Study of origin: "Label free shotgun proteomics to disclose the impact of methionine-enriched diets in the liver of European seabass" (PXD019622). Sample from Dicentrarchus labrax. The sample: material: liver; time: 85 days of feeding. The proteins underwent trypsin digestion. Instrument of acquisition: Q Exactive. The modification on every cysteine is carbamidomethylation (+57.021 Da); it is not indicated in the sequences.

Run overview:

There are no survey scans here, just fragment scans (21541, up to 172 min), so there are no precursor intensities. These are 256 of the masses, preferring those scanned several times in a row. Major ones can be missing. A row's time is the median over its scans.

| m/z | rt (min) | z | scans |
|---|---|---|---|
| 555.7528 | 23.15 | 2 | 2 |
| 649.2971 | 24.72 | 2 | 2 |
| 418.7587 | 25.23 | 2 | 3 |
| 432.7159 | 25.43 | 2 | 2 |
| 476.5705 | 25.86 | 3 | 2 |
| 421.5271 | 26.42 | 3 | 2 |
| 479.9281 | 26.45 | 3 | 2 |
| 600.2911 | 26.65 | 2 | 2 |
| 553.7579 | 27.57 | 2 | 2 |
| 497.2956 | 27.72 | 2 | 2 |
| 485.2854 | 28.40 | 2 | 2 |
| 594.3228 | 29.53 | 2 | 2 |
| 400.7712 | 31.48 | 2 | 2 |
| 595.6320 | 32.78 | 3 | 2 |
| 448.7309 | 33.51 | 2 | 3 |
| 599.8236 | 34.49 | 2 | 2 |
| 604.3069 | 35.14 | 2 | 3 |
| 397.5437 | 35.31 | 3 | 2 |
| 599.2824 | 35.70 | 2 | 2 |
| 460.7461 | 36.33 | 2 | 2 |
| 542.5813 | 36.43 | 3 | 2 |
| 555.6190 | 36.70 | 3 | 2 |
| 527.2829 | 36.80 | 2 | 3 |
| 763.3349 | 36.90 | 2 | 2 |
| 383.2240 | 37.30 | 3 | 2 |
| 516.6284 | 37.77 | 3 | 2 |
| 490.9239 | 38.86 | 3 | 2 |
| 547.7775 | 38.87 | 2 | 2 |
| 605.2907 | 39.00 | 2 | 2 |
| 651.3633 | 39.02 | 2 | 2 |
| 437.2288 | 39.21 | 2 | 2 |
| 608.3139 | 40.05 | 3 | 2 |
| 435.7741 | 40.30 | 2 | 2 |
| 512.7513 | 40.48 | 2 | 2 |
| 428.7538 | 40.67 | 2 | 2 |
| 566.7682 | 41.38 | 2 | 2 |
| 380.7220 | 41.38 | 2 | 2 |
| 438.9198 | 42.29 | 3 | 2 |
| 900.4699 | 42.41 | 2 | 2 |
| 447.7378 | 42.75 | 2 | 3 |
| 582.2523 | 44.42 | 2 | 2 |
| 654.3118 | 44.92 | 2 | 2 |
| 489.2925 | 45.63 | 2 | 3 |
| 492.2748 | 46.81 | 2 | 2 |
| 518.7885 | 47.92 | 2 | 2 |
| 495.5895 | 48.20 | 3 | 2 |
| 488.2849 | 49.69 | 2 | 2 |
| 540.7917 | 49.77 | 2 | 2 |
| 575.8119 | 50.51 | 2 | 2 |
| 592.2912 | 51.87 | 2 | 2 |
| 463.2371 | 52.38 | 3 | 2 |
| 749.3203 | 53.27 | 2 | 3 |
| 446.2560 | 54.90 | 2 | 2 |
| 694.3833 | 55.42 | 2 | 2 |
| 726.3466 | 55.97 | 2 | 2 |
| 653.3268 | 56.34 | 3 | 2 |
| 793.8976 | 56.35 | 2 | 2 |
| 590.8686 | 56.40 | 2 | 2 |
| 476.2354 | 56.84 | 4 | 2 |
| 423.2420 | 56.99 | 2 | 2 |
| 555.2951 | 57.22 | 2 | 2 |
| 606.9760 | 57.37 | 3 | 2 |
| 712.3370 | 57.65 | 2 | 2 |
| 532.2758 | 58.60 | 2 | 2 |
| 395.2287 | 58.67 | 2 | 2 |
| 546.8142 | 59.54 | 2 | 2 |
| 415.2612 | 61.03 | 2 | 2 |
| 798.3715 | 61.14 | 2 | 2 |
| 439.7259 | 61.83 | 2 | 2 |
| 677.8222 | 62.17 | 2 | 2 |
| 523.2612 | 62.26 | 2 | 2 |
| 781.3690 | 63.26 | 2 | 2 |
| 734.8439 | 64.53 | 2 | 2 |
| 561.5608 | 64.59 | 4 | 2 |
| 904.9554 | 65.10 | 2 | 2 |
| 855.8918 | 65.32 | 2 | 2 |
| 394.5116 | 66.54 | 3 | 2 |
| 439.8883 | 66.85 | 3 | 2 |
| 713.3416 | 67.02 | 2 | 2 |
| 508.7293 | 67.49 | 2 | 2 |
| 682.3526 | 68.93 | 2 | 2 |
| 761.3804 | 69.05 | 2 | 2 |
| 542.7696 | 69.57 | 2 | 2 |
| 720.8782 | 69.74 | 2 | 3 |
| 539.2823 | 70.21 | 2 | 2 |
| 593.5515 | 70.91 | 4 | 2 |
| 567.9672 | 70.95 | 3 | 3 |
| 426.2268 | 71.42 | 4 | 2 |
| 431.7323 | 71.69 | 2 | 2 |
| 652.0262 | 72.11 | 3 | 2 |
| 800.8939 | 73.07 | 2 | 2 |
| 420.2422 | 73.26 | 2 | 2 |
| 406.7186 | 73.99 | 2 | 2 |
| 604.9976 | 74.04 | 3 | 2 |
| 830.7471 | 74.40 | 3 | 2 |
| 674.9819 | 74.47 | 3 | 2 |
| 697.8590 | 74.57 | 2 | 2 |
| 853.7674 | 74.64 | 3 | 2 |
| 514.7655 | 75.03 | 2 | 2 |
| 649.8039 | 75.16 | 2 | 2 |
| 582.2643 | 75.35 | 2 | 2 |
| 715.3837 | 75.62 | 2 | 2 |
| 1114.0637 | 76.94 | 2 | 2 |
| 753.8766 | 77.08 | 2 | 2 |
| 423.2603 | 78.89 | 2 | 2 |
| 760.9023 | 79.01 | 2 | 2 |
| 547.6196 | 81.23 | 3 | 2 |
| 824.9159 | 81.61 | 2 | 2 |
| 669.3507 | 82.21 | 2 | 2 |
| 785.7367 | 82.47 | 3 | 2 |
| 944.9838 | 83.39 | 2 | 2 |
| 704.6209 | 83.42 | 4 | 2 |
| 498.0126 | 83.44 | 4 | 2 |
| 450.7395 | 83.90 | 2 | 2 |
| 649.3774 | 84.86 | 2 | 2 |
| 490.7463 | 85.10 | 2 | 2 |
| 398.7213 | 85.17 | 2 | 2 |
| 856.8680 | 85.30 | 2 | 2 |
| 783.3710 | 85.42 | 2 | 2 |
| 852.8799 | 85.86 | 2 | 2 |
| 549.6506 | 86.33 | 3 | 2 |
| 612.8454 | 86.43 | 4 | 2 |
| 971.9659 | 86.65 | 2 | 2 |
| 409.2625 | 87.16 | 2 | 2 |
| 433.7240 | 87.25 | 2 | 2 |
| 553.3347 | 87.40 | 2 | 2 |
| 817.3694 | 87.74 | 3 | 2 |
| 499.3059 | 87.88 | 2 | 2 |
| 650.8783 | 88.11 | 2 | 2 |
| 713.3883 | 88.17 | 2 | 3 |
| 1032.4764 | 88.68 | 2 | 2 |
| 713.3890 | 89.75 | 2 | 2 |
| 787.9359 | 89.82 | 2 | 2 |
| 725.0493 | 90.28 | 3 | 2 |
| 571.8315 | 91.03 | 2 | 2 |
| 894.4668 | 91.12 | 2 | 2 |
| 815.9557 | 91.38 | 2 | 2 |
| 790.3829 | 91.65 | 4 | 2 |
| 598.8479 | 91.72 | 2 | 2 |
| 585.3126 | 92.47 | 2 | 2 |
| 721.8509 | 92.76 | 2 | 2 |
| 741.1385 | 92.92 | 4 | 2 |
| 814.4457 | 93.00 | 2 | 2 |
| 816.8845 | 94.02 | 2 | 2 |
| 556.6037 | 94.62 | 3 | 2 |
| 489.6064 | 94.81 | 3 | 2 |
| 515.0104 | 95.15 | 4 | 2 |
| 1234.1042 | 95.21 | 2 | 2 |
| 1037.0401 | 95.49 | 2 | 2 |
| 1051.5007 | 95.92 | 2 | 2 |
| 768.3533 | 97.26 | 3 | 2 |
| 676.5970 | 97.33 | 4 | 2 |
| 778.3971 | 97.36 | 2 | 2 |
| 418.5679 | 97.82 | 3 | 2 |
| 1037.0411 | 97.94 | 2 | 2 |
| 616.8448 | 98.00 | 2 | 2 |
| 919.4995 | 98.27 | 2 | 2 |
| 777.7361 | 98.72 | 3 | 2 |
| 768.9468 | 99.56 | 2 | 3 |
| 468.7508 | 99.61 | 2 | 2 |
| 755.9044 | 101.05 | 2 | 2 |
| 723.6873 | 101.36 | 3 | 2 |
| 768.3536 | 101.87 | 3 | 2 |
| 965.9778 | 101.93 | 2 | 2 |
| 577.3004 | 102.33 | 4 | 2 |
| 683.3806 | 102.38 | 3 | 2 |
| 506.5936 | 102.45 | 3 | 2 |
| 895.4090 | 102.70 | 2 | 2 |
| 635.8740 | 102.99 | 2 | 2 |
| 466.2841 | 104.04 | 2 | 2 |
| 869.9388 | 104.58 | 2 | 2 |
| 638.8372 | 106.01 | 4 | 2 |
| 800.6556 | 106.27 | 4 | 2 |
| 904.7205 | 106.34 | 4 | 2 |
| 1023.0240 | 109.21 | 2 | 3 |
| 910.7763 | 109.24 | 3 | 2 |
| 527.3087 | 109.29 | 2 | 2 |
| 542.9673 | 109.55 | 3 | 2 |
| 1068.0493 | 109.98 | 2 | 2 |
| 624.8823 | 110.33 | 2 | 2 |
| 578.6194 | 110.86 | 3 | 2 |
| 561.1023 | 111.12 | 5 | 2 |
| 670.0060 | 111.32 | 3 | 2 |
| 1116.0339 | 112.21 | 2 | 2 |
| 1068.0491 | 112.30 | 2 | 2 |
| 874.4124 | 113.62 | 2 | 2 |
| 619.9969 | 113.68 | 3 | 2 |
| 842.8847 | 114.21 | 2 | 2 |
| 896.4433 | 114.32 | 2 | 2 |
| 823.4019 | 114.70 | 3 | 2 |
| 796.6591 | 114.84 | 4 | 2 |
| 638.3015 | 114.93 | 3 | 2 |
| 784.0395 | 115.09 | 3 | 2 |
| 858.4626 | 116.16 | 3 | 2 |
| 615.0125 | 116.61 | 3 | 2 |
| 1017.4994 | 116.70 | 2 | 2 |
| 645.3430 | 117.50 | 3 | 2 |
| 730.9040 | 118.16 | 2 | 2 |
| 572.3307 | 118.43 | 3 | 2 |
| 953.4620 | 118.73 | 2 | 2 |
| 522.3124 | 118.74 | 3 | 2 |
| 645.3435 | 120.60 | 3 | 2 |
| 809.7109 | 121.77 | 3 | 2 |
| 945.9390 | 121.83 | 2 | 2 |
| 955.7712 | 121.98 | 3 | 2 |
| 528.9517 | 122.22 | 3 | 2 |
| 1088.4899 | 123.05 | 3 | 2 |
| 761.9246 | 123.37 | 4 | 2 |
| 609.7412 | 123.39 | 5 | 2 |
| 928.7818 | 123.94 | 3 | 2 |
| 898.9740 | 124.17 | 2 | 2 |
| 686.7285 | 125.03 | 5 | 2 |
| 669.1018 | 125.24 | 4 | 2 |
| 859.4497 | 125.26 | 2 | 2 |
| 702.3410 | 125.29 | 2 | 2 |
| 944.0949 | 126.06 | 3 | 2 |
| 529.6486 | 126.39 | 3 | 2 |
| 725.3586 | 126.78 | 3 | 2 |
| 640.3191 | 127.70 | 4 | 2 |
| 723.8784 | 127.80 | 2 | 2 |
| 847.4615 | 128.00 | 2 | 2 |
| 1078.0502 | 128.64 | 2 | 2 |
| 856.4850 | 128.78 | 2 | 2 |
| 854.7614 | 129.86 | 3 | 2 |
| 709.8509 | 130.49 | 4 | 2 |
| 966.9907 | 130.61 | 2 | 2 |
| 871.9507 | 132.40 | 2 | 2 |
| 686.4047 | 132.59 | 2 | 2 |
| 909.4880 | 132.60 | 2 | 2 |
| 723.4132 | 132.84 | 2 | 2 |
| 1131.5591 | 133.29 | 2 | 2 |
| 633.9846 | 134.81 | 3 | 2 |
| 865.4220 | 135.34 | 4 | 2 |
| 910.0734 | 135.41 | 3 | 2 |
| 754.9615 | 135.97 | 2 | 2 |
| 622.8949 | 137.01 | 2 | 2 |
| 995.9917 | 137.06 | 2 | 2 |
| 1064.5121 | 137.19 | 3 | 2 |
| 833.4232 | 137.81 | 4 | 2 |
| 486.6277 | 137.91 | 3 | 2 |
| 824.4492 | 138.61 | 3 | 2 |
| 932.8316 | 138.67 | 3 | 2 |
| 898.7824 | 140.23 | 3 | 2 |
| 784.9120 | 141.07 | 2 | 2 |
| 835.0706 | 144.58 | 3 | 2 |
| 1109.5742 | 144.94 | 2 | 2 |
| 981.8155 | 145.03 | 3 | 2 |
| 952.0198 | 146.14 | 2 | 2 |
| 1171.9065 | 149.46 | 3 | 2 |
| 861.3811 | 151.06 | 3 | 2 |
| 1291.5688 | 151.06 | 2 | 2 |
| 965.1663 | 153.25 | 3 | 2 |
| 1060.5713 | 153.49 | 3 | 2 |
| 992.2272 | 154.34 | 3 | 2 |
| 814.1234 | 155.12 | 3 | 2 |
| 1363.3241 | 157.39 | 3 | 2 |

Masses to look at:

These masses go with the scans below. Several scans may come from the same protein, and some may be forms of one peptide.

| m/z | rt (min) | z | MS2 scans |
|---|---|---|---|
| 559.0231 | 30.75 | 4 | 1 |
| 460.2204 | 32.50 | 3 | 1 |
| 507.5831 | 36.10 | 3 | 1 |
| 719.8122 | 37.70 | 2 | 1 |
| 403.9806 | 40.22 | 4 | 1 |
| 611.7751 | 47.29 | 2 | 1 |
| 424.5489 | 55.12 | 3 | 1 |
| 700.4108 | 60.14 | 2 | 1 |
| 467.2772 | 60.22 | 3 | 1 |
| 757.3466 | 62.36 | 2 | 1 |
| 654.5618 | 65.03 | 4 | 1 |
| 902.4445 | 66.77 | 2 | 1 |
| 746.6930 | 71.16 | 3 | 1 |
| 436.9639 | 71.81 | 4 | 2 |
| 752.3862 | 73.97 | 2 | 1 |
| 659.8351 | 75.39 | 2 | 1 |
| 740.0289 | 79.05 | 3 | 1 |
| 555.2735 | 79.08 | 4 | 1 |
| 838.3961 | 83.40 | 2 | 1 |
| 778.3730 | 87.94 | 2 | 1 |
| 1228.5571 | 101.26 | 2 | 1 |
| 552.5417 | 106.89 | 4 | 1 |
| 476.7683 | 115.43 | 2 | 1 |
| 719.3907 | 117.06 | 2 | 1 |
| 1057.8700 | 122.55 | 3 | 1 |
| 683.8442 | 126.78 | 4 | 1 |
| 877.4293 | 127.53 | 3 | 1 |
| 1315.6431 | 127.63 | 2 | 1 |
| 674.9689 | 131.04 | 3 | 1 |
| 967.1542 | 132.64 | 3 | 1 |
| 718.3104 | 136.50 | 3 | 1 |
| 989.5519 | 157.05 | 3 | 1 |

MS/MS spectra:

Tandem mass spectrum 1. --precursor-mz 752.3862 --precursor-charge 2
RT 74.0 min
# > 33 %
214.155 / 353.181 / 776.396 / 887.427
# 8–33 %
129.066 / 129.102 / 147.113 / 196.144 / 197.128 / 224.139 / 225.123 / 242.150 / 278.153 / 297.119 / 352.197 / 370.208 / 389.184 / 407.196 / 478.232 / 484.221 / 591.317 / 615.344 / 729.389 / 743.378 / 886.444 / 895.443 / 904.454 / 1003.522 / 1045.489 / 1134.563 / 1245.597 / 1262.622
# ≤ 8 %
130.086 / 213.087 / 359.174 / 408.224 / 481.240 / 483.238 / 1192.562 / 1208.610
Potential peptides:
1. QLQMVQGQLAEMK, probability 0.99
Fragment matches:
- 147.113: y1
- 278.153: y2
- 407.196: y3
- 478.232: y4
- 591.317: y5
- 776.396: y7
- 904.454: y8
- 1003.522: y9
- 1134.563: y10
- 1262.622: y11
- 242.150: b2
- 370.208: b3
- 129.102: y1-H2O
- 130.086: y1-NH3
- 389.184: y3-H2O
- 886.444: y8-H2O
- 887.427: y8-NH3
- 1245.597: y11-NH3
- 224.139: b2-H2O
- 225.123: b2-NH3
- 352.197: b3-H2O
- 353.181: b3-NH3
- 483.238: b4-H2O
- 484.221: b4-NH3
- 895.443: b8-H2O
- 1208.610: b11-H2O
- 214.155: a2
- 743.378: precursor-H2O^2
- 359.174: QMV internal
Likely co-fragmented peptide: TPDFSNDNPLETR (2+), giving y5 615.344, y6 729.389, y9 1045.489, y10 1192.562

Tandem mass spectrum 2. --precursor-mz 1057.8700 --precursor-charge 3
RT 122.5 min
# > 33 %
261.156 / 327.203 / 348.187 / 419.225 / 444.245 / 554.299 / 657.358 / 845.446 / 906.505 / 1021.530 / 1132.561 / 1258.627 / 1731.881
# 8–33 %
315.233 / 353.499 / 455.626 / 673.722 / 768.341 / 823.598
Potential peptides:
1. NVISKDLEEETGLHTGWIQN(deam)GGLFIASNK, probability 0.90
Fragment matches:
- 261.156: y2
- 348.187: y3
- 419.225: y4
- 906.505: y9
- 1021.530: y10
- 327.203: b3
- 657.358: b6
- 1258.627: b11
- 1132.561: y11-NH3
- 444.245: ISKD internal

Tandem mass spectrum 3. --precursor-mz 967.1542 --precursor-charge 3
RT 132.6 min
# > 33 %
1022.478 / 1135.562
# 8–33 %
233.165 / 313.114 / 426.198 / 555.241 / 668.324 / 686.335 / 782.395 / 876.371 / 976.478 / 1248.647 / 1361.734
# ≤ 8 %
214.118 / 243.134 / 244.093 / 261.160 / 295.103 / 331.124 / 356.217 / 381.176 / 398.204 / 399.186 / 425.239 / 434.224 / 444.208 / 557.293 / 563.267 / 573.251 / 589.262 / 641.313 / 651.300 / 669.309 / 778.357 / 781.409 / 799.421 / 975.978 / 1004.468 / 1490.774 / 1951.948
Potential peptides:
1. FLSNGNVTIPGQQDKDLFTETLEAMK selected as M+3, probability 0.35
2. another sequence or form, probability 0.65
Fragment matches:
- 975.978: y17^2
- 261.160: b2
- 233.165: a2
- 976.478: y17^2 13C

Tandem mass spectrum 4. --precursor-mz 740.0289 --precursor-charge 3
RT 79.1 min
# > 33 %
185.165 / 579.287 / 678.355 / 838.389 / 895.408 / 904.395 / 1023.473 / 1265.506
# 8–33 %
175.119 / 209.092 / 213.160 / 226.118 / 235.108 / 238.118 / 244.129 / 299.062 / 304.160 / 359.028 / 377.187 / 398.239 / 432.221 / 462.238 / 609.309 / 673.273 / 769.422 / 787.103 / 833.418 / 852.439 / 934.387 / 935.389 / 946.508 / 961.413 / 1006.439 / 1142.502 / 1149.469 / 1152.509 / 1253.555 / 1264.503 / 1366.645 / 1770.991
Potential peptides:
1. KDPFHQVLTEQGCVFQER, probability 0.99
Fragment matches:
- 175.119: y1
- 304.160: y2
- 432.221: y3
- 579.287: y4
- 678.355: y5
- 838.389: y6
- 895.408: y7
- 1023.473: y8
- 1152.509: y9
- 1253.555: y10
- 1366.645: y11
- 244.129: b2
- 377.187: b6^2
- 852.439: b7
- 1006.439: y8-NH3
- 226.118: b2-H2O
- 185.165: VL-CO internal
- 213.160: VL internal
- 609.309: PFHQV internal

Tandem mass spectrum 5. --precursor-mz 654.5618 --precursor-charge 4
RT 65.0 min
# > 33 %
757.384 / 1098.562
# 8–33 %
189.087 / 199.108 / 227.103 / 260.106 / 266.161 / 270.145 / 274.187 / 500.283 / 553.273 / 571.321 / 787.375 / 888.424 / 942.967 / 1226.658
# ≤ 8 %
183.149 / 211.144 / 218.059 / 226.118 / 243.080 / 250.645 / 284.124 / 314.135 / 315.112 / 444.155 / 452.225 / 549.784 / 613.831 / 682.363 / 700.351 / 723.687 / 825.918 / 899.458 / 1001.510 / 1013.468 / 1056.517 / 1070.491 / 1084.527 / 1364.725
Potential peptides:
1. STVCGPESFTADHKPLMGEAPEVR, probability 0.99
Fragment matches:
- 274.187: y2
- 500.283: y4
- 250.645: y4^2
- 571.321: y5
- 757.384: y7
- 888.424: y8
- 1001.510: y9
- 1098.562: y10
- 549.784: y10^2
- 1226.658: y11
- 613.831: y11^2
- 682.363: y12^2
- 825.918: y15^2
- 899.458: y16^2
- 942.967: y17^2
- 1084.527: y20^2
- 189.087: b2
- 270.145: b3-H2O
- 183.149: PL-CO internal
- 199.108: PE-CO internal
- 211.144: PL internal
- 218.059: CG internal
- 227.103: PE internal
- 260.106: VC internal
- 266.161: HK internal
- 284.124: GPE internal
- 314.135: PES internal
- 315.112: CGP internal
- 444.155: CGPE internal
- 452.225: ADHK internal

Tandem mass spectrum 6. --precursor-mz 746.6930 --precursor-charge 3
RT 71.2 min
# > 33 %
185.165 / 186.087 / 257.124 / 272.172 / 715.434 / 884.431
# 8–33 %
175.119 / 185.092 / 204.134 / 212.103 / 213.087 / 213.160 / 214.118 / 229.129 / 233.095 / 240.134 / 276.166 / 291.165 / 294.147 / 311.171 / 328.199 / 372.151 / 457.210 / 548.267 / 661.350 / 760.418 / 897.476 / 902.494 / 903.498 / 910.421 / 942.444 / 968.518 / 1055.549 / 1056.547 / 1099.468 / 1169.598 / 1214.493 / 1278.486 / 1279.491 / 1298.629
Potential peptides:
1. GGAAVDPDSGLENSAHVLEQSGK, probability 0.99
Fragment matches:
- 204.134: y2
- 291.165: y3
- 548.267: y5
- 661.350: y6
- 760.418: y7
- 897.476: y8
- 968.518: y9
- 1055.549: y10
- 1169.598: y11
- 1298.629: y12
- 884.431: y17^2
- 186.087: b3
- 257.124: b4
- 910.421: b19^2
- 229.129: a4
- 1056.547: y10 13C

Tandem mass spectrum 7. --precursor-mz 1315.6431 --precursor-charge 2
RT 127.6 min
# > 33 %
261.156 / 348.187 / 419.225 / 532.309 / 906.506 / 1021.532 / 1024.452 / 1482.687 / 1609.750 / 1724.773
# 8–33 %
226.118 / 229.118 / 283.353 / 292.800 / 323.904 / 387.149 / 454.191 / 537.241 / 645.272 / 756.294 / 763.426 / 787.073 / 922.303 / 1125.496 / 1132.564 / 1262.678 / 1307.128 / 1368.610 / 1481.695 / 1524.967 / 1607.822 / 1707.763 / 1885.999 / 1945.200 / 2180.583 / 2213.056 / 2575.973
Compared with scan 2, this peptide measures about 541.32 Da lighter. The peaks in common include that scan's y2, y3, y4, y9 and y10.
Potential peptides:
1. DLEEETGLHTGWIQN(deam)GGLFIASNK, probability 0.90
Fragment matches:
- 261.156: y2
- 348.187: y3
- 419.225: y4
- 532.309: y5
- 906.506: y9
- 1021.532: y10
- 1262.678: y12
- 229.118: b2
- 1024.452: b9
- 1125.496: b10
- 1368.610: b12
- 1481.695: b13
- 1609.750: b14
- 1724.773: b15
- 1132.564: y11-NH3
- 1707.763: b15-NH3
- 1307.128: precursor-NH3^2
- 1482.687: b13 13C

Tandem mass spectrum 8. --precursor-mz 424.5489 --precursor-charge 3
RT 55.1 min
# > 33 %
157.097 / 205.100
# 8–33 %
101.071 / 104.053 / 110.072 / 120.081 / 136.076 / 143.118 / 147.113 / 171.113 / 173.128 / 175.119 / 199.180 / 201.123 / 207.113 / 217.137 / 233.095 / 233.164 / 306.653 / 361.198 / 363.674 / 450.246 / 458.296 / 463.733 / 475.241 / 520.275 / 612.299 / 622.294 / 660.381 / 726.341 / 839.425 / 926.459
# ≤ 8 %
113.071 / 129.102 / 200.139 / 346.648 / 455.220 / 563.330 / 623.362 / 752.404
Potential peptides:
1. TMLSLNHNWR, probability 0.99
Fragment matches:
- 175.119: y1
- 361.198: y2
- 475.241: y3
- 612.299: y4
- 306.653: y4^2
- 726.341: y5
- 363.674: y5^2
- 839.425: y6
- 926.459: y7
- 463.733: y7^2
- 520.275: y8^2
- 233.095: b2
- 455.220: y7-NH3^2
- 205.100: a2
- 173.128: LS-CO internal
- 201.123: LS internal
- 104.053: immonium M
- 110.072: immonium H

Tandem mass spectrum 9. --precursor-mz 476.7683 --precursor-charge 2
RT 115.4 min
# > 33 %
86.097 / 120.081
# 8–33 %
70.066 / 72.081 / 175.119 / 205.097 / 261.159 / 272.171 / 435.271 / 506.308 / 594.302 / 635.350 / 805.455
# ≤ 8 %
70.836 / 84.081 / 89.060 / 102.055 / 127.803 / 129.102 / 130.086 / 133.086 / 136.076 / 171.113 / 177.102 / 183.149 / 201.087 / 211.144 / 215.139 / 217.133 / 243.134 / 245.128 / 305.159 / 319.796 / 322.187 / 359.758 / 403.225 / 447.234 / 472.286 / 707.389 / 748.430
Potential peptides:
1. FGLEAIFR, probability 0.99
Fragment matches:
- 175.119: y1
- 322.187: y2
- 435.271: y3
- 506.308: y4
- 635.350: y5
- 748.430: y6
- 805.455: y7
- 205.097: b2
- 305.159: y2-NH3
- 177.102: a2
- 171.113: GL internal
- 201.087: EA internal
- 215.139: LE-CO internal
- 243.134: LE internal
- 261.159: IF internal
- 86.097: immonium L/I
- 102.055: immonium E
- 120.081: immonium F

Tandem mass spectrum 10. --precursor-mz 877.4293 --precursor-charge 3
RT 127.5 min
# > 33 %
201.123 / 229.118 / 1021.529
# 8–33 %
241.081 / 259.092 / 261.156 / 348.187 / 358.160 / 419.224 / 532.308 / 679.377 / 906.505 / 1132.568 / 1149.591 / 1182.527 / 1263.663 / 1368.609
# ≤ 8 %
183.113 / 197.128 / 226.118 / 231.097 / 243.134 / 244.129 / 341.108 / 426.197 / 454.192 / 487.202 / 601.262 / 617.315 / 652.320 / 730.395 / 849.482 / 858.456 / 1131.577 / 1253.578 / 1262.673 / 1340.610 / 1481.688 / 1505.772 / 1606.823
Same neutral mass as scan 7, in a different charge state and at about the same time. Shared peaks include scan 7's b13, y2, y3, y4, y5, y9, y10 and y12.
Potential peptides:
1. DLEEETGLHTGWIQN(deam)GGLFIASNK, probability 0.99
Fragment matches:
- 261.156: y2
- 348.187: y3
- 419.224: y4
- 532.308: y5
- 679.377: y6
- 849.482: y8
- 906.505: y9
- 1021.529: y10
- 1149.591: y11
- 1262.673: y12
- 1505.772: y14
- 1606.823: y15
- 229.118: b2
- 358.160: b3
- 487.202: b4
- 1182.527: b11
- 1368.609: b12
- 1481.688: b13
- 244.129: y2-NH3
- 1131.577: y11-H2O
- 1132.568: y11-NH3
- 201.123: a2
- 1340.610: a12
- 231.097: ET internal
- 241.081: EE-H2O internal
- 243.134: LE internal
- 259.092: EE internal

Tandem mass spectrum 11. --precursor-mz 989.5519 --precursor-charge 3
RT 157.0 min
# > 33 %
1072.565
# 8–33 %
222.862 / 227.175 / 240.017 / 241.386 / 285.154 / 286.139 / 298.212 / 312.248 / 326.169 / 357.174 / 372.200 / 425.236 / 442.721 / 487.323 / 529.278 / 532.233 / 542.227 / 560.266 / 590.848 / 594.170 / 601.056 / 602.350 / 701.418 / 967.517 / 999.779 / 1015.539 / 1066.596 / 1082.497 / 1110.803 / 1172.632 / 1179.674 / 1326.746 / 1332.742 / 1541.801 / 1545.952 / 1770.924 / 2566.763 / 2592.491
Potential peptides:
1. LIAVNMPDLVLFVGEALVGNEAVDQLVK, probability 0.90
Fragment matches:
- 487.323: y4
- 602.350: y5
- 701.418: y6
- 1015.539: y9
- 1072.565: y10
- 1541.801: y15
- 227.175: b2
- 298.212: b3
- 967.517: b9
- 1066.596: b10
- 1179.674: b11
- 1326.746: b12
- 1770.924: y17-NH3
- 285.154: AVN internal
- 286.139: VGE internal
- 326.169: PDL internal
- 357.174: DQL internal
- 425.236: PDLV internal

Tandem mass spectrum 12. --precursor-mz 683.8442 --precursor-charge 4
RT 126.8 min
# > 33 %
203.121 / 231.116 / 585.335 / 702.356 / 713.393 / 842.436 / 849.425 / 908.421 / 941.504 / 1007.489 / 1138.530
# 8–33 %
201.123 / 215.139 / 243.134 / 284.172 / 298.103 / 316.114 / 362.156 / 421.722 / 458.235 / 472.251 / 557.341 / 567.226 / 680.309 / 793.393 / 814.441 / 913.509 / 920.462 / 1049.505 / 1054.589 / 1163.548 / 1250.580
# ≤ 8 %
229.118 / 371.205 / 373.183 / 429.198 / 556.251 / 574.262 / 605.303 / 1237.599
Potential peptides:
1. SREVLQEVLEADLSNEAFPFSSHK, probability 0.99
Fragment matches:
- 284.172: y2
- 371.205: y3
- 458.235: y4
- 605.303: y5
- 702.356: y6
- 849.425: y7
- 920.462: y8
- 1049.505: y9
- 1163.548: y10
- 1250.580: y11
- 373.183: b3
- 472.251: b4
- 585.335: b5
- 713.393: b6
- 842.436: b7
- 421.722: b7^2
- 941.504: b8
- 1054.589: b9
- 1007.489: b18-NH3^2
- 557.341: a5
- 814.441: a7
- 913.509: a8
- 201.123: LS internal
- 215.139: LE-CO internal
- 229.118: EV internal
- 243.134: LE internal
- 298.103: EAD-H2O internal
- 316.114: EAD internal
- 429.198: LEAD internal
- 556.251: PFSSH internal
Likely co-fragmented peptide: MVMVDLLCEMK (2+), giving b2 231.116, b3 362.156, y4 567.226, y5 680.309, y6 793.393, y7 908.421, y9 1138.530, y10 1237.599

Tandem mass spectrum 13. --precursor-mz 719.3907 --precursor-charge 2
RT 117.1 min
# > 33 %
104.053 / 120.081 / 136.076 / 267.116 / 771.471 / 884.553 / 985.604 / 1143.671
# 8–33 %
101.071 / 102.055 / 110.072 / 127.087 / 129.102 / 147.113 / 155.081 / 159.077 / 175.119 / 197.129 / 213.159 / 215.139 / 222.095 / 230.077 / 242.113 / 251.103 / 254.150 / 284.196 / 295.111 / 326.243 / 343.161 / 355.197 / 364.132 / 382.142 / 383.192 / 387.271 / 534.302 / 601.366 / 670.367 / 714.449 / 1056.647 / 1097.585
Potential peptides:
1. MYSATLGLVDIVR, probability 0.99
Fragment matches:
- 175.119: y1
- 387.271: y3
- 601.366: y5
- 714.449: y6
- 771.471: y7
- 884.553: y8
- 985.604: y9
- 1056.647: y10
- 1143.671: y11
- 295.111: b2
- 382.142: b3
- 364.132: b3-H2O
- 267.116: a2
- 159.077: SA internal
- 197.129: TL-H2O internal
- 213.159: LV internal
- 215.139: TL internal
- 251.103: YS internal
- 284.196: LGL internal
- 104.053: immonium M
- 136.076: immonium Y

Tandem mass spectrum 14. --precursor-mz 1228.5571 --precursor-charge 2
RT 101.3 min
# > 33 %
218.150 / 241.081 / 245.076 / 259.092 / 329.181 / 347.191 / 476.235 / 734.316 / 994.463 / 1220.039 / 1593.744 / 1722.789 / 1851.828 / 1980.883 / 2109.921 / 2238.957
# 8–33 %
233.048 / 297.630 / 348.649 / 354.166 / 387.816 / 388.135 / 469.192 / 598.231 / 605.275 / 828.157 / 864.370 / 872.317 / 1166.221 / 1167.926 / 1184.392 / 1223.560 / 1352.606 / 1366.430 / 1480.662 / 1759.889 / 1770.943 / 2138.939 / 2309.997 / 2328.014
Potential peptides:
1. (pyro)-QLEDEQNNLREQLEEEEEAK, probability 0.98
Fragment matches:
- 218.150: y2
- 347.191: y3
- 476.235: y4
- 605.275: y5
- 734.316: y6
- 994.463: y16^2
- 354.166: b3
- 469.192: b4
- 598.231: b5
- 1223.560: b10
- 1352.606: b11
- 1480.662: b12
- 1593.744: b13
- 1722.789: b14
- 1851.828: b15
- 1980.883: b16
- 2109.921: b17
- 2238.957: b18
- 2309.997: b19
- 329.181: y3-H2O
- 1220.039: precursor-NH3^2
- 241.081: EE-H2O internal
- 245.076: ED internal
- 259.092: EE internal
- 388.135: EEE internal

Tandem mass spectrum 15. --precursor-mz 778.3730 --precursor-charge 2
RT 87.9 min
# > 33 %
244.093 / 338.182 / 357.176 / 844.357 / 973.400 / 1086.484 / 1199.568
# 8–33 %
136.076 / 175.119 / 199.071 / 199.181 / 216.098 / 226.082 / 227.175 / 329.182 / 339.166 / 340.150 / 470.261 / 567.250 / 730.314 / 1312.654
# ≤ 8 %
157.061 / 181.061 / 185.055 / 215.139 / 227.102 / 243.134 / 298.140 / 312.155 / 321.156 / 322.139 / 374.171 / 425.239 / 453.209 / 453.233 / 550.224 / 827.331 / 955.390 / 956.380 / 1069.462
Potential peptides:
1. NELLLENYNDYR, probability 0.99
Fragment matches:
- 175.119: y1
- 338.182: y2
- 453.209: y3
- 567.250: y4
- 730.314: y5
- 844.357: y6
- 973.400: y7
- 1086.484: y8
- 1199.568: y9
- 1312.654: y10
- 244.093: b2
- 357.176: b3
- 470.261: b4
- 321.156: y2-NH3
- 550.224: y4-NH3
- 827.331: y6-NH3
- 955.390: y7-H2O
- 956.380: y7-NH3
- 1069.462: y8-NH3
- 226.082: b2-H2O
- 339.166: b3-H2O
- 340.150: b3-NH3
- 453.233: b4-NH3
- 216.098: a2
- 329.182: a3
- 199.181: LL-CO internal
- 215.139: EL-CO internal
- 227.175: LL internal
- 243.134: EL internal
- 136.076: immonium Y

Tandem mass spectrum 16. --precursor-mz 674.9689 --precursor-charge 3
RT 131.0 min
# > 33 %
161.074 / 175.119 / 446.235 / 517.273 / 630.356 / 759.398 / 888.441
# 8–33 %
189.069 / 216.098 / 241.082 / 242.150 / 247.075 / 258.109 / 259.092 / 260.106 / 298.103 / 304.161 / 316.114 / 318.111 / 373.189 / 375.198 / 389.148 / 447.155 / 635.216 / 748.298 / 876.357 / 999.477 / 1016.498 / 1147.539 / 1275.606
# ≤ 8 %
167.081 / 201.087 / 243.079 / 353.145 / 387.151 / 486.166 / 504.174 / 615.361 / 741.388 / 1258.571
Potential peptides:
1. GMEADMLQMQEELAAAER, probability 0.99
Fragment matches:
- 175.119: y1
- 304.161: y2
- 375.198: y3
- 446.235: y4
- 517.273: y5
- 630.356: y6
- 759.398: y7
- 888.441: y8
- 1016.498: y9
- 1147.539: y10
- 1275.606: y11
- 189.069: b2
- 318.111: b3
- 389.148: b4
- 504.174: b5
- 635.216: b6
- 748.298: b7
- 876.357: b8
- 741.388: y7-H2O
- 999.477: y9-NH3
- 1258.571: y11-NH3
- 486.166: b5-H2O
- 161.074: a2
- 201.087: EA internal
- 241.082: EE-H2O internal
- 242.150: LQ internal
- 247.075: DM internal
- 258.109: QE internal
- 259.092: EE internal
- 260.106: QM internal
- 298.103: EAD-H2O internal
- 316.114: EAD internal
- 373.189: MLQ internal
- 387.151: QEE internal
- 447.155: MEAD internal

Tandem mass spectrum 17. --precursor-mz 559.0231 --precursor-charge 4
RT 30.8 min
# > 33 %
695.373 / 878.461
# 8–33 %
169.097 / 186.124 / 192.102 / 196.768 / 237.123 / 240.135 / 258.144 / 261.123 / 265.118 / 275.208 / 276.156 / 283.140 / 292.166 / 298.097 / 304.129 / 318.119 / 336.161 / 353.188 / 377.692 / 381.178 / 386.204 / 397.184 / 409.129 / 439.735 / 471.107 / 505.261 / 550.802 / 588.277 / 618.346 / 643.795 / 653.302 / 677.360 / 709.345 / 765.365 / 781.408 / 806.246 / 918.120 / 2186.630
Potential peptides:
1. YKPANNQIECHPYLTQEK, probability 0.90
Fragment matches:
- 276.156: y2
- 505.261: y4
- 618.346: y5
- 781.408: y6
- 878.461: y7
- 439.735: y7^2
- 588.277: y9^2
- 709.345: y11^2
- 292.166: b2
- 258.144: y2-H2O
- 386.204: y3-H2O
- 643.795: y10-H2O^2
- 336.161: b6-NH3^2
- 169.097: PA internal
- 261.123: PY internal
- 283.140: PAN internal
- 298.097: CH internal
- 397.184: PANN internal

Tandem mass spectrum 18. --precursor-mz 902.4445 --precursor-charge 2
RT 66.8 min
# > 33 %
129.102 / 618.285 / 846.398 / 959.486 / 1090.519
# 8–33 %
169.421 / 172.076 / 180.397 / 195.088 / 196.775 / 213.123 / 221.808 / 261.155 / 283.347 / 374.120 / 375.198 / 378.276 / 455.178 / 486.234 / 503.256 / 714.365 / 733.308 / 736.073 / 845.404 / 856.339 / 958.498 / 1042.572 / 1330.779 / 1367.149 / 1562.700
Potential peptides:
1. KIEEDVMLLDDQNNK, probability 0.99
Fragment matches:
- 261.155: y2
- 375.198: y3
- 503.256: y4
- 618.285: y5
- 733.308: y6
- 846.398: y7
- 959.486: y8
- 1090.519: y9
- 1562.700: y13
- 714.365: b6
- 845.404: b7
- 958.498: b8
- 129.102: y1-H2O
- 486.234: y4-NH3
- 374.120: EED internal

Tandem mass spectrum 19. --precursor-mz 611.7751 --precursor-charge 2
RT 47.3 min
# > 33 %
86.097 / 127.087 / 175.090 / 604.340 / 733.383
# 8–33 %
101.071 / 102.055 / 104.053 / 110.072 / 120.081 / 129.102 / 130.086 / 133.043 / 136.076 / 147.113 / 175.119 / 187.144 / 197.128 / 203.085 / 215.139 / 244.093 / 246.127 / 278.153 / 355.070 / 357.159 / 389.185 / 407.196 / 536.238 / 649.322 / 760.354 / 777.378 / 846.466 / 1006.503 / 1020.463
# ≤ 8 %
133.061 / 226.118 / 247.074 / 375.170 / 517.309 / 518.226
Potential peptides:
1. AMDQQLEEMK, probability 0.99
Fragment matches:
- 147.113: y1
- 278.153: y2
- 407.196: y3
- 536.238: y4
- 649.322: y5
- 777.378: y6
- 1020.463: y8
- 203.085: b2
- 129.102: y1-H2O
- 130.086: y1-NH3
- 389.185: y3-H2O
- 518.226: y4-H2O
- 760.354: y6-NH3
- 175.090: a2
- 244.093: DQ internal
- 247.074: MD internal
- 86.097: immonium L/I
- 101.071: immonium Q
- 102.055: immonium E
- 104.053: immonium M

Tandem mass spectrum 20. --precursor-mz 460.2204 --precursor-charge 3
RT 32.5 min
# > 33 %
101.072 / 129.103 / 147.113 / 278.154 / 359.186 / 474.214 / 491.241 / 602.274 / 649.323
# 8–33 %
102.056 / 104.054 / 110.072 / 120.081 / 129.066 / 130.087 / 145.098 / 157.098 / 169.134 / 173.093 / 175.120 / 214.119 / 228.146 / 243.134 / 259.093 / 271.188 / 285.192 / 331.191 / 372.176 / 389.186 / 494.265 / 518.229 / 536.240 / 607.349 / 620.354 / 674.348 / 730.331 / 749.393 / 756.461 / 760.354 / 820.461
Against scan 19, this peptide measures about 156.10 Da heavier. Recurring here: scan 19's y1, y2, y4 and y5. Moved by the same mass: scan 19's b2 to 359.186 (b3 here).
Potential peptides:
1. RAMDQQLEEMK, probability 0.99
Fragment matches:
- 147.113: y1
- 278.154: y2
- 536.240: y4
- 649.323: y5
- 228.146: b2
- 359.186: b3
- 474.214: b4
- 602.274: b5
- 730.331: b6
- 129.103: y1-H2O
- 130.087: y1-NH3
- 389.186: y3-H2O
- 518.229: y4-H2O
- 760.354: y6-NH3
- 331.191: a3
- 243.134: LE internal
- 259.093: EE internal
- 372.176: LEE internal
- 101.072: immonium Q
- 102.056: immonium E
- 104.054: immonium M

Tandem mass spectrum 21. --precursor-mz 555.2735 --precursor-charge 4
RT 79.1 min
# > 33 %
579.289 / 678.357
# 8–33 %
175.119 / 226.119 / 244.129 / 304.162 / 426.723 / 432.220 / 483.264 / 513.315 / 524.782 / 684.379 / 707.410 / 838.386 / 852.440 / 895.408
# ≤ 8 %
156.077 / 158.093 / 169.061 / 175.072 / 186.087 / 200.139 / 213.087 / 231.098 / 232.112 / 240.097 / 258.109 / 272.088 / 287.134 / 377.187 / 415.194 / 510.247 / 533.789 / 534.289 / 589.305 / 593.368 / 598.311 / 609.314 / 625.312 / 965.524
The same neutral mass as scan 4, in a different charge state and at about the same time. Shared peaks include that scan's b7, y1, y2, y3, y4, y5, y6 and y7.
Potential peptides:
1. KDPFHQVLTEQGCVFQER, probability 0.99
Fragment matches:
- 175.119: y1
- 304.162: y2
- 432.220: y3
- 579.289: y4
- 678.357: y5
- 838.386: y6
- 895.408: y7
- 244.129: b2
- 625.312: b5
- 377.187: b6^2
- 852.440: b7
- 426.723: b7^2
- 965.524: b8
- 483.264: b8^2
- 533.789: b9^2
- 598.311: b10^2
- 158.093: y1-NH3
- 287.134: y2-NH3
- 415.194: y3-NH3
- 226.119: b2-H2O
- 524.782: b9-H2O^2
- 589.305: b10-H2O^2
- 186.087: QG internal
- 213.087: DP internal
- 231.098: TE internal
- 240.097: EQ-H2O internal
- 258.109: EQ internal
- 510.247: PFHQ internal
- 609.314: PFHQV internal
- 534.289: b9^2 13C

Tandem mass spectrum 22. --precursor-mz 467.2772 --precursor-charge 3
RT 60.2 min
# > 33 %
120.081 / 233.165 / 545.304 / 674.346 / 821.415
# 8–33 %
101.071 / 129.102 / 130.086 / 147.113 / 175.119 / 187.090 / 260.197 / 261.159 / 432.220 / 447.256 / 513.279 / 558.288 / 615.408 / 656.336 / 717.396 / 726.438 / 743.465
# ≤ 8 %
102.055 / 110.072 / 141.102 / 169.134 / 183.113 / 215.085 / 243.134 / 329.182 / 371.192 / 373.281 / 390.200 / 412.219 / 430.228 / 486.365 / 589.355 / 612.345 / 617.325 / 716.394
Potential peptides:
1. KAETQVQELLLK, probability 0.99
Fragment matches:
- 147.113: y1
- 260.197: y2
- 373.281: y3
- 486.365: y4
- 615.408: y5
- 743.465: y6
- 329.182: b3
- 430.228: b4
- 558.288: b5
- 129.102: y1-H2O
- 130.086: y1-NH3
- 726.438: y6-NH3
- 183.113: b2-NH3
- 412.219: b4-H2O
- 371.192: QEL internal
- 101.071: immonium Q
- 102.055: immonium E
Likely co-fragmented peptide: LFELQER (2+), giving y1 175.119, b2 261.159, b3 390.200, y3 432.220, y4 545.304, y5 674.346, y6 821.415

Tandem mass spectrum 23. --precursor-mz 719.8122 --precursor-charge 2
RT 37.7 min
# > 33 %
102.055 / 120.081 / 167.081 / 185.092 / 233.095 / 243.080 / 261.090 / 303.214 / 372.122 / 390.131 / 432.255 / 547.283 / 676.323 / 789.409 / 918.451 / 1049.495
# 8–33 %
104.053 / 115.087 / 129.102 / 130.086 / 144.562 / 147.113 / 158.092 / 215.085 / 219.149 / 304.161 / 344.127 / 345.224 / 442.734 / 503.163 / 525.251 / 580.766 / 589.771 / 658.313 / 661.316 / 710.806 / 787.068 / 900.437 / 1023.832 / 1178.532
Potential peptides:
1. EMEMELEDERK, probability 0.99
Fragment matches:
- 147.113: y1
- 303.214: y2
- 432.255: y3
- 547.283: y4
- 676.323: y5
- 789.409: y6
- 918.451: y7
- 1049.495: y8
- 525.251: y8^2
- 1178.532: y9
- 589.771: y9^2
- 261.090: b2
- 390.131: b3
- 129.102: y1-H2O
- 130.086: y1-NH3
- 658.313: y5-H2O
- 900.437: y7-H2O
- 580.766: y9-H2O^2
- 243.080: b2-H2O
- 372.122: b3-H2O
- 503.163: b4-H2O
- 102.055: a1
- 233.095: a2
- 710.806: precursor-H2O^2
- 104.053: immonium M

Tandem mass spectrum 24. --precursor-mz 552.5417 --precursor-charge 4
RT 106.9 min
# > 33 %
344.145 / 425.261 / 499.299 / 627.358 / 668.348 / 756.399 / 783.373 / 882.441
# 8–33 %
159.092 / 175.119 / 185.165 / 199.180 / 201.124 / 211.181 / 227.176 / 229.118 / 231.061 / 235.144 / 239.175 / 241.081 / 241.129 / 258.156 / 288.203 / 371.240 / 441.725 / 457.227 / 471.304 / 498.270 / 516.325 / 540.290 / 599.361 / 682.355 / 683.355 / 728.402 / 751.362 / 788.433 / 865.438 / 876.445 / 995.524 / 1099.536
Potential peptides:
1. TRLQQELDDLLVDQDHLR, probability 0.99
Fragment matches:
- 175.119: y1
- 288.203: y2
- 425.261: y3
- 540.290: y4
- 668.348: y5
- 783.373: y6
- 882.441: y7
- 441.725: y7^2
- 995.524: y8
- 498.270: y8^2
- 258.156: b2
- 371.240: b3
- 499.299: b4
- 627.358: b5
- 756.399: b6
- 1099.536: b9
- 241.129: b2-NH3
- 471.304: a4
- 599.361: a5
- 728.402: a6
- 199.180: LL-CO internal
- 201.124: LD-CO internal
- 227.176: LL internal
- 229.118: LD internal
- 231.061: DD internal
- 344.145: LDD internal
- 457.227: LDDL internal

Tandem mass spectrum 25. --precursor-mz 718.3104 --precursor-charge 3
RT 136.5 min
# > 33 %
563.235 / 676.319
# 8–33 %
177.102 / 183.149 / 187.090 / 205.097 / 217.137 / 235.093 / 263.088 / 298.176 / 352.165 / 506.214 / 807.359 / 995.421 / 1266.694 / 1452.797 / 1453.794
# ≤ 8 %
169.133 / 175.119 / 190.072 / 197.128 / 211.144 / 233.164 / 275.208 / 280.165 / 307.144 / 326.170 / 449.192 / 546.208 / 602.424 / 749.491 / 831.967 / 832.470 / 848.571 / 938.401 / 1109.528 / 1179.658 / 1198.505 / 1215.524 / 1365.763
Potential peptides:
1. GFFLGCGFNSAGMMLGGGCGR, probability 0.99
Fragment matches:
- 175.119: y1
- 449.192: y4
- 506.214: y5
- 563.235: y6
- 676.319: y7
- 807.359: y8
- 938.401: y9
- 995.421: y10
- 205.097: b2
- 352.165: b3
- 1215.524: b12
- 546.208: y6-NH3
- 1198.505: b12-NH3
- 177.102: a2
- 235.093: MM-CO internal
- 263.088: MM internal

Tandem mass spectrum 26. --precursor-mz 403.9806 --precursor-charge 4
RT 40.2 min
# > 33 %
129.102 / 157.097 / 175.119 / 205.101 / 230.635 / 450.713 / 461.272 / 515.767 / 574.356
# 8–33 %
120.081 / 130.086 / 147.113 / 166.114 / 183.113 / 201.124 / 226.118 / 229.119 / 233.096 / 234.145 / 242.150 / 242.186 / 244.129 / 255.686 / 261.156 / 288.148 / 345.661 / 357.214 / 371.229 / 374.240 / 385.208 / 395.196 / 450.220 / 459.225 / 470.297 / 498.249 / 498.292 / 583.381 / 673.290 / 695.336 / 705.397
Potential peptides:
1. LKEVILQVDDERR, probability 0.99
Fragment matches:
- 175.119: y1
- 166.114: y2^2
- 230.635: y3^2
- 288.148: y4^2
- 345.661: y5^2
- 395.196: y6^2
- 459.225: y7^2
- 515.767: y8^2
- 242.186: b2
- 371.229: b3
- 470.297: b4
- 583.381: b5
- 673.290: y5-NH3
- 450.220: y7-H2O^2
- 450.713: y7-NH3^2
- 357.214: KEV internal

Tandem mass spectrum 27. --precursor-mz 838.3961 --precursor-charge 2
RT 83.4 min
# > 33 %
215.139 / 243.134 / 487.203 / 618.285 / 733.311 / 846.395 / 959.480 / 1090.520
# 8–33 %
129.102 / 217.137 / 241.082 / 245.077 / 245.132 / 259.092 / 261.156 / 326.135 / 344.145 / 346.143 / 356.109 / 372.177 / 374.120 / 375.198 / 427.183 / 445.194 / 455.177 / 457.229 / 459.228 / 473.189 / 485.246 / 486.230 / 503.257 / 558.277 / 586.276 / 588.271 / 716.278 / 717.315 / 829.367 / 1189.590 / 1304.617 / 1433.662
Against scan 18, the neutral mass is about 128.10 Da lighter. Recurring here: scan 18's y2, y3, y4, y5, y6, y7, y8 and y9. Moved by the same mass: that scan's b6 to 586.276 (b5 here), b7 to 717.315 (b6 here).
Potential peptides:
1. IEEDVMLLDDQNNK, probability 0.99
Fragment matches:
- 261.156: y2
- 375.198: y3
- 503.257: y4
- 618.285: y5
- 733.311: y6
- 846.395: y7
- 959.480: y8
- 1090.520: y9
- 1189.590: y10
- 1304.617: y11
- 1433.662: y12
- 243.134: b2
- 372.177: b3
- 487.203: b4
- 586.276: b5
- 717.315: b6
- 129.102: y1-H2O
- 485.246: y4-H2O
- 486.230: y4-NH3
- 716.278: y6-NH3
- 829.367: y7-NH3
- 215.139: a2
- 558.277: a5
- 217.137: ML-CO internal
- 241.082: EE-H2O internal
- 245.077: ED internal
- 245.132: ML internal
- 259.092: EE internal
- 326.135: EDV-H2O internal
- 344.145: EDV internal
- 346.143: DVM internal
- 356.109: EED-H2O internal
- 374.120: EED internal
- 457.229: LLDD internal
- 459.228: DVML internal
- 473.189: EEDV internal

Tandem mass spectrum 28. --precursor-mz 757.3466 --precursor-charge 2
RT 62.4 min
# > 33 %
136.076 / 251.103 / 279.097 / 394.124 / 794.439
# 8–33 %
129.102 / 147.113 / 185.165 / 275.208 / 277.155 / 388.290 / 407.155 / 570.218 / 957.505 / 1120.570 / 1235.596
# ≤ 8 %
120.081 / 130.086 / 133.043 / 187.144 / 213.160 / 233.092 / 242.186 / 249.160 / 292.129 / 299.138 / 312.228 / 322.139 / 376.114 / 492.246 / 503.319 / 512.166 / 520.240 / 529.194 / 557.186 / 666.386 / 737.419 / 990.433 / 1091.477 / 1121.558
Potential peptides:
1. DYDYYGAYDIKK, probability 0.99
Fragment matches:
- 147.113: y1
- 275.208: y2
- 388.290: y3
- 503.319: y4
- 666.386: y5
- 737.419: y6
- 794.439: y7
- 957.505: y8
- 1120.570: y9
- 1235.596: y10
- 279.097: b2
- 394.124: b3
- 557.186: b4
- 129.102: y1-H2O
- 130.086: y1-NH3
- 376.114: b3-H2O
- 251.103: a2
- 529.194: a4
- 242.186: IK internal
- 292.129: YGA internal
- 407.155: GAYD internal
- 136.076: immonium Y

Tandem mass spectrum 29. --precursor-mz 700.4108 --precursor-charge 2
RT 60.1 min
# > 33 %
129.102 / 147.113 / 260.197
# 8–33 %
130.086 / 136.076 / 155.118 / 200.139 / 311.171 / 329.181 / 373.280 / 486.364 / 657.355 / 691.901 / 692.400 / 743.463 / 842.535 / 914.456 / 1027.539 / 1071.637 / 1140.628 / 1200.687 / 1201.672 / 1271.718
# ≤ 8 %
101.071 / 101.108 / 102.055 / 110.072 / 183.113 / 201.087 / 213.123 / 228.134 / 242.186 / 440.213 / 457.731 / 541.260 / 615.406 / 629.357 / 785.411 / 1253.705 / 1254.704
The same neutral mass as scan 22, in a different charge state and at about the same time. Shared peaks include scan 22's b3, y1, y2, y3, y4, y5 and y6.
Potential peptides:
1. KAETQVQELLLK, probability 0.99
Fragment matches:
- 147.113: y1
- 260.197: y2
- 373.280: y3
- 486.364: y4
- 615.406: y5
- 743.463: y6
- 842.535: y7
- 1071.637: y9
- 1200.687: y10
- 1271.718: y11
- 200.139: b2
- 329.181: b3
- 657.355: b6
- 785.411: b7
- 914.456: b8
- 457.731: b8^2
- 1027.539: b9
- 1140.628: b10
- 1253.705: b11
- 129.102: y1-H2O
- 130.086: y1-NH3
- 242.186: y2-H2O
- 183.113: b2-NH3
- 311.171: b3-H2O
- 541.260: b5-NH3
- 101.108: a1
- 629.357: a6
- 691.901: precursor-NH3^2
- 201.087: AE internal
- 228.134: QV internal
- 101.071: immonium Q
- 102.055: immonium E
- 692.400: precursor-NH3^2 13C
- 1254.704: b11 13C

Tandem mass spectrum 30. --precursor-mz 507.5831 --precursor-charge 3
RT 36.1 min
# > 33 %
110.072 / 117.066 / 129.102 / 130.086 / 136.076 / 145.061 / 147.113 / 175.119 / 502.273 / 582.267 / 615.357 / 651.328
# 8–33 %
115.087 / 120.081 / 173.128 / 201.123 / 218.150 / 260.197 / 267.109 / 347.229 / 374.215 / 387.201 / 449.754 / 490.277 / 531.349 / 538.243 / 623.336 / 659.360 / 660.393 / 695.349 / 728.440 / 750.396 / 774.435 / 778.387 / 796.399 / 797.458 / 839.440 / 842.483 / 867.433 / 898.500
Potential peptides:
1. SGNNSYTHEALSLK, probability 0.99
Fragment matches:
- 147.113: y1
- 260.197: y2
- 347.229: y3
- 531.349: y5
- 660.393: y6
- 797.458: y7
- 898.500: y8
- 449.754: y8^2
- 145.061: b2
- 129.102: y1-H2O
- 130.086: y1-NH3
- 117.066: a2
- 110.072: immonium H
- 136.076: immonium Y

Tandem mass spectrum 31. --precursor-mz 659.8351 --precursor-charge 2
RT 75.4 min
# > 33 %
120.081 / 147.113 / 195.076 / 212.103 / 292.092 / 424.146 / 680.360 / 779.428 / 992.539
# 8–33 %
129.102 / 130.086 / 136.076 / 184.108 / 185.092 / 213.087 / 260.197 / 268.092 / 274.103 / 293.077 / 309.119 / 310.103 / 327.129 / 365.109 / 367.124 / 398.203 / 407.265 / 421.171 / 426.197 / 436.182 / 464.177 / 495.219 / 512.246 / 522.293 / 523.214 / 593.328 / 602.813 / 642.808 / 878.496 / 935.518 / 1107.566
Potential peptides:
1. NPDGGVVSADFIK, probability 0.99
Fragment matches:
- 147.113: y1
- 260.197: y2
- 407.265: y3
- 522.293: y4
- 593.328: y5
- 680.360: y6
- 779.428: y7
- 878.496: y8
- 935.518: y9
- 992.539: y10
- 1107.566: y11
- 602.813: y12^2
- 212.103: b2
- 327.129: b3
- 129.102: y1-H2O
- 130.086: y1-NH3
- 195.076: b2-NH3
- 309.119: b3-H2O
- 310.103: b3-NH3
- 367.124: b4-NH3
- 424.146: b5-NH3
- 523.214: b6-NH3
- 184.108: a2
- 185.092: PD-CO internal
- 213.087: PD internal
- 274.103: SAD internal
- 421.171: SADF internal
- 426.197: PDGGV internal
- 120.081: immonium F

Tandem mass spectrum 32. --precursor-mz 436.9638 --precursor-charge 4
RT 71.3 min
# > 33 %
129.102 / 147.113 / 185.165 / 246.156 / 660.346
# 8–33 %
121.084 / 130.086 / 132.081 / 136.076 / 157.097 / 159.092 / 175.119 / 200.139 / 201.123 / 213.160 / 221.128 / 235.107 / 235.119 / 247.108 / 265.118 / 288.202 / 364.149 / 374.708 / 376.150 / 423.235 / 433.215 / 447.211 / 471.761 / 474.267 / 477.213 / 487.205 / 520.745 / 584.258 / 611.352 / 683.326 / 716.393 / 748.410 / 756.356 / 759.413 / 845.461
Potential peptides:
1. EYTFDFPPHHDVIK, probability 0.90
Fragment matches:
- 147.113: y1
- 611.352: y5
- 748.410: y6
- 374.708: y6^2
- 845.461: y7
- 423.235: y7^2
- 471.761: y8^2
- 129.102: y1-H2O
- 130.086: y1-NH3
- 376.150: b3-H2O
- 265.118: a2
- 364.149: TFD internal
- 487.205: PHHD internal
- 584.258: PPHHD internal
- 683.326: PPHHDV internal
- 136.076: immonium Y

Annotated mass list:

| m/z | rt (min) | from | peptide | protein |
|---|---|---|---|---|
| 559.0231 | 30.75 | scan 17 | YKPANNQIECHPYLTQEK | aldose reductase (A0A8C4I0I2) |
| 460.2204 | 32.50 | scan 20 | RAMDQQLEEMK | Myosin-9 (A0A8C4IEF8) |
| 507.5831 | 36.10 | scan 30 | SGNNSYTHEALSLK | srpra |
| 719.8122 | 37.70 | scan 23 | EMEMELEDERK | Myosin-9 (A0A8C4IEF8) |
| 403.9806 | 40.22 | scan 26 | LKEVILQVDDERR | Myosin-9 (A0A8C4IEF8) |
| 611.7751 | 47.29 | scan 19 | AMDQQLEEMK | Myosin-9 (A0A8C4IEF8) |
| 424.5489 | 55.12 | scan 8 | TMLSLNHNWR | aldose reductase (A0A8C4I0I2) |
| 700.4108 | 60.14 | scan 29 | KAETQVQELLLK | Myosin-9 (A0A8C4IEF8) |
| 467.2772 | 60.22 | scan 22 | KAETQVQELLLK | Myosin-9 (A0A8C4IEF8) |
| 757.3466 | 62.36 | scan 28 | DYDYYGAYDIKK | sardh |
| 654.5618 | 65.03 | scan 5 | STVCGPESFTADHKPLMGEAPEVR | sardh |
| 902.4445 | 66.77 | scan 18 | KIEEDVMLLDDQNNK | Myosin-9 (A0A8C4IEF8) |
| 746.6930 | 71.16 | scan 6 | GGAAVDPDSGLENSAHVLEQSGK | Poly [ADP-ribose] polymerase (A0A8C4HHY2) |
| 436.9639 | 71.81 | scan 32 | EYTFDFPPHHDVIK | sardh |
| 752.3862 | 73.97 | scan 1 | QLQMVQGQLAEMK | Myosin-9 (A0A8C4IEF8) |
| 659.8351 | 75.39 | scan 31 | NPDGGVVSADFIK | sardh |
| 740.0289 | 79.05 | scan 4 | KDPFHQVLTEQGCVFQER | sardh |
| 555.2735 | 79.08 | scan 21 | KDPFHQVLTEQGCVFQER | sardh |
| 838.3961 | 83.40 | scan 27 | IEEDVMLLDDQNNK | Myosin-9 (A0A8C4IEF8) |
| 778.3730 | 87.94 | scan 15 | NELLLENYNDYR | Myosin-9 (A0A8C4IEF8) |
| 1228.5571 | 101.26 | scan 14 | (pyro)-QLEDEQNNLREQLEEEEEAK | Myosin-9 (A0A8C4IEF8) |
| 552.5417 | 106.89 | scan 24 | TRLQQELDDLLVDQDHLR | Myosin-9 (A0A8C4IEF8) |
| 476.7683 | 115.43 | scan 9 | FGLEAIFR | sardh |
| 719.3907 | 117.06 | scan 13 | MYSATLGLVDIVR | Poly [ADP-ribose] polymerase (A0A8C4HHY2) |
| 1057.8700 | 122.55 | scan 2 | NVISKDLEEETGLHTGWIQN(deam)GGLFIASNK | sardh |
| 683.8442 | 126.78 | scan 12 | SREVLQEVLEADLSNEAFPFSSHK | sardh |
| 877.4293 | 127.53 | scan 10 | DLEEETGLHTGWIQN(deam)GGLFIASNK | sardh |
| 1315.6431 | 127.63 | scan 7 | DLEEETGLHTGWIQN(deam)GGLFIASNK | sardh |
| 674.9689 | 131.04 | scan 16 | GMEADMLQMQEELAAAER | Myosin-9 (A0A8C4IEF8) |
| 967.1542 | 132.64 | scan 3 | FLSNGNVTIPGQQDKDLFTETLEAMK selected as M+3 (only a guess) | Myosin-9 (A0A8C4IEF8), if the peptide is right |
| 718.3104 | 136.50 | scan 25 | GFFLGCGFNSAGMMLGGGCGR | sardh |
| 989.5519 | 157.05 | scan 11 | LIAVNMPDLVLFVGEALVGNEAVDQLVK | srpra |

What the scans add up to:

- Scans 1, 14, 15, 16, 18, 19, 20, 22, 23, 24, 26, 27 and 29: 12 peptides of Myosin-9 (LOC127357124, A0A8C4IEF8). These scans cover residues 295-306, 978-992, 1252-1263, 1336-1355, 1361-1373, 1419-1436, 1531-1541, 1596-1606, 1680-1697 and 1847-1859 of its 1960 residues. Scan 3 may belong here too.
- Scans 2, 4, 5, 7, 9, 10, 12, 21, 25, 28, 31 and 32: 10 peptides of Sarcosine dehydrogenase, mitochondrial (sardh, A0A8C4IHZ6). These scans cover residues 128-156, 375-419, 482-499, 518-529, 542-555, 687-710, 834-841 and 869-881 of its 916 residues.
- Scans 6 and 13: 2 peptides of Poly [ADP-ribose] polymerase (A0A8C4HHY2). These scans cover residues 529-564 of its 1016 residues.
- Scans 8 and 17: 2 peptides of aldose reductase (LOC127359132, A0A8C4I0I2). These scans cover residues 178-195 and 288-297 of its 319 residues.
- Scans 11 and 30: 2 peptides of SRP receptor subunit alpha (srpra, A0A8C4EMB8). These scans cover residues 44-57 and 556-583 of its 656 residues.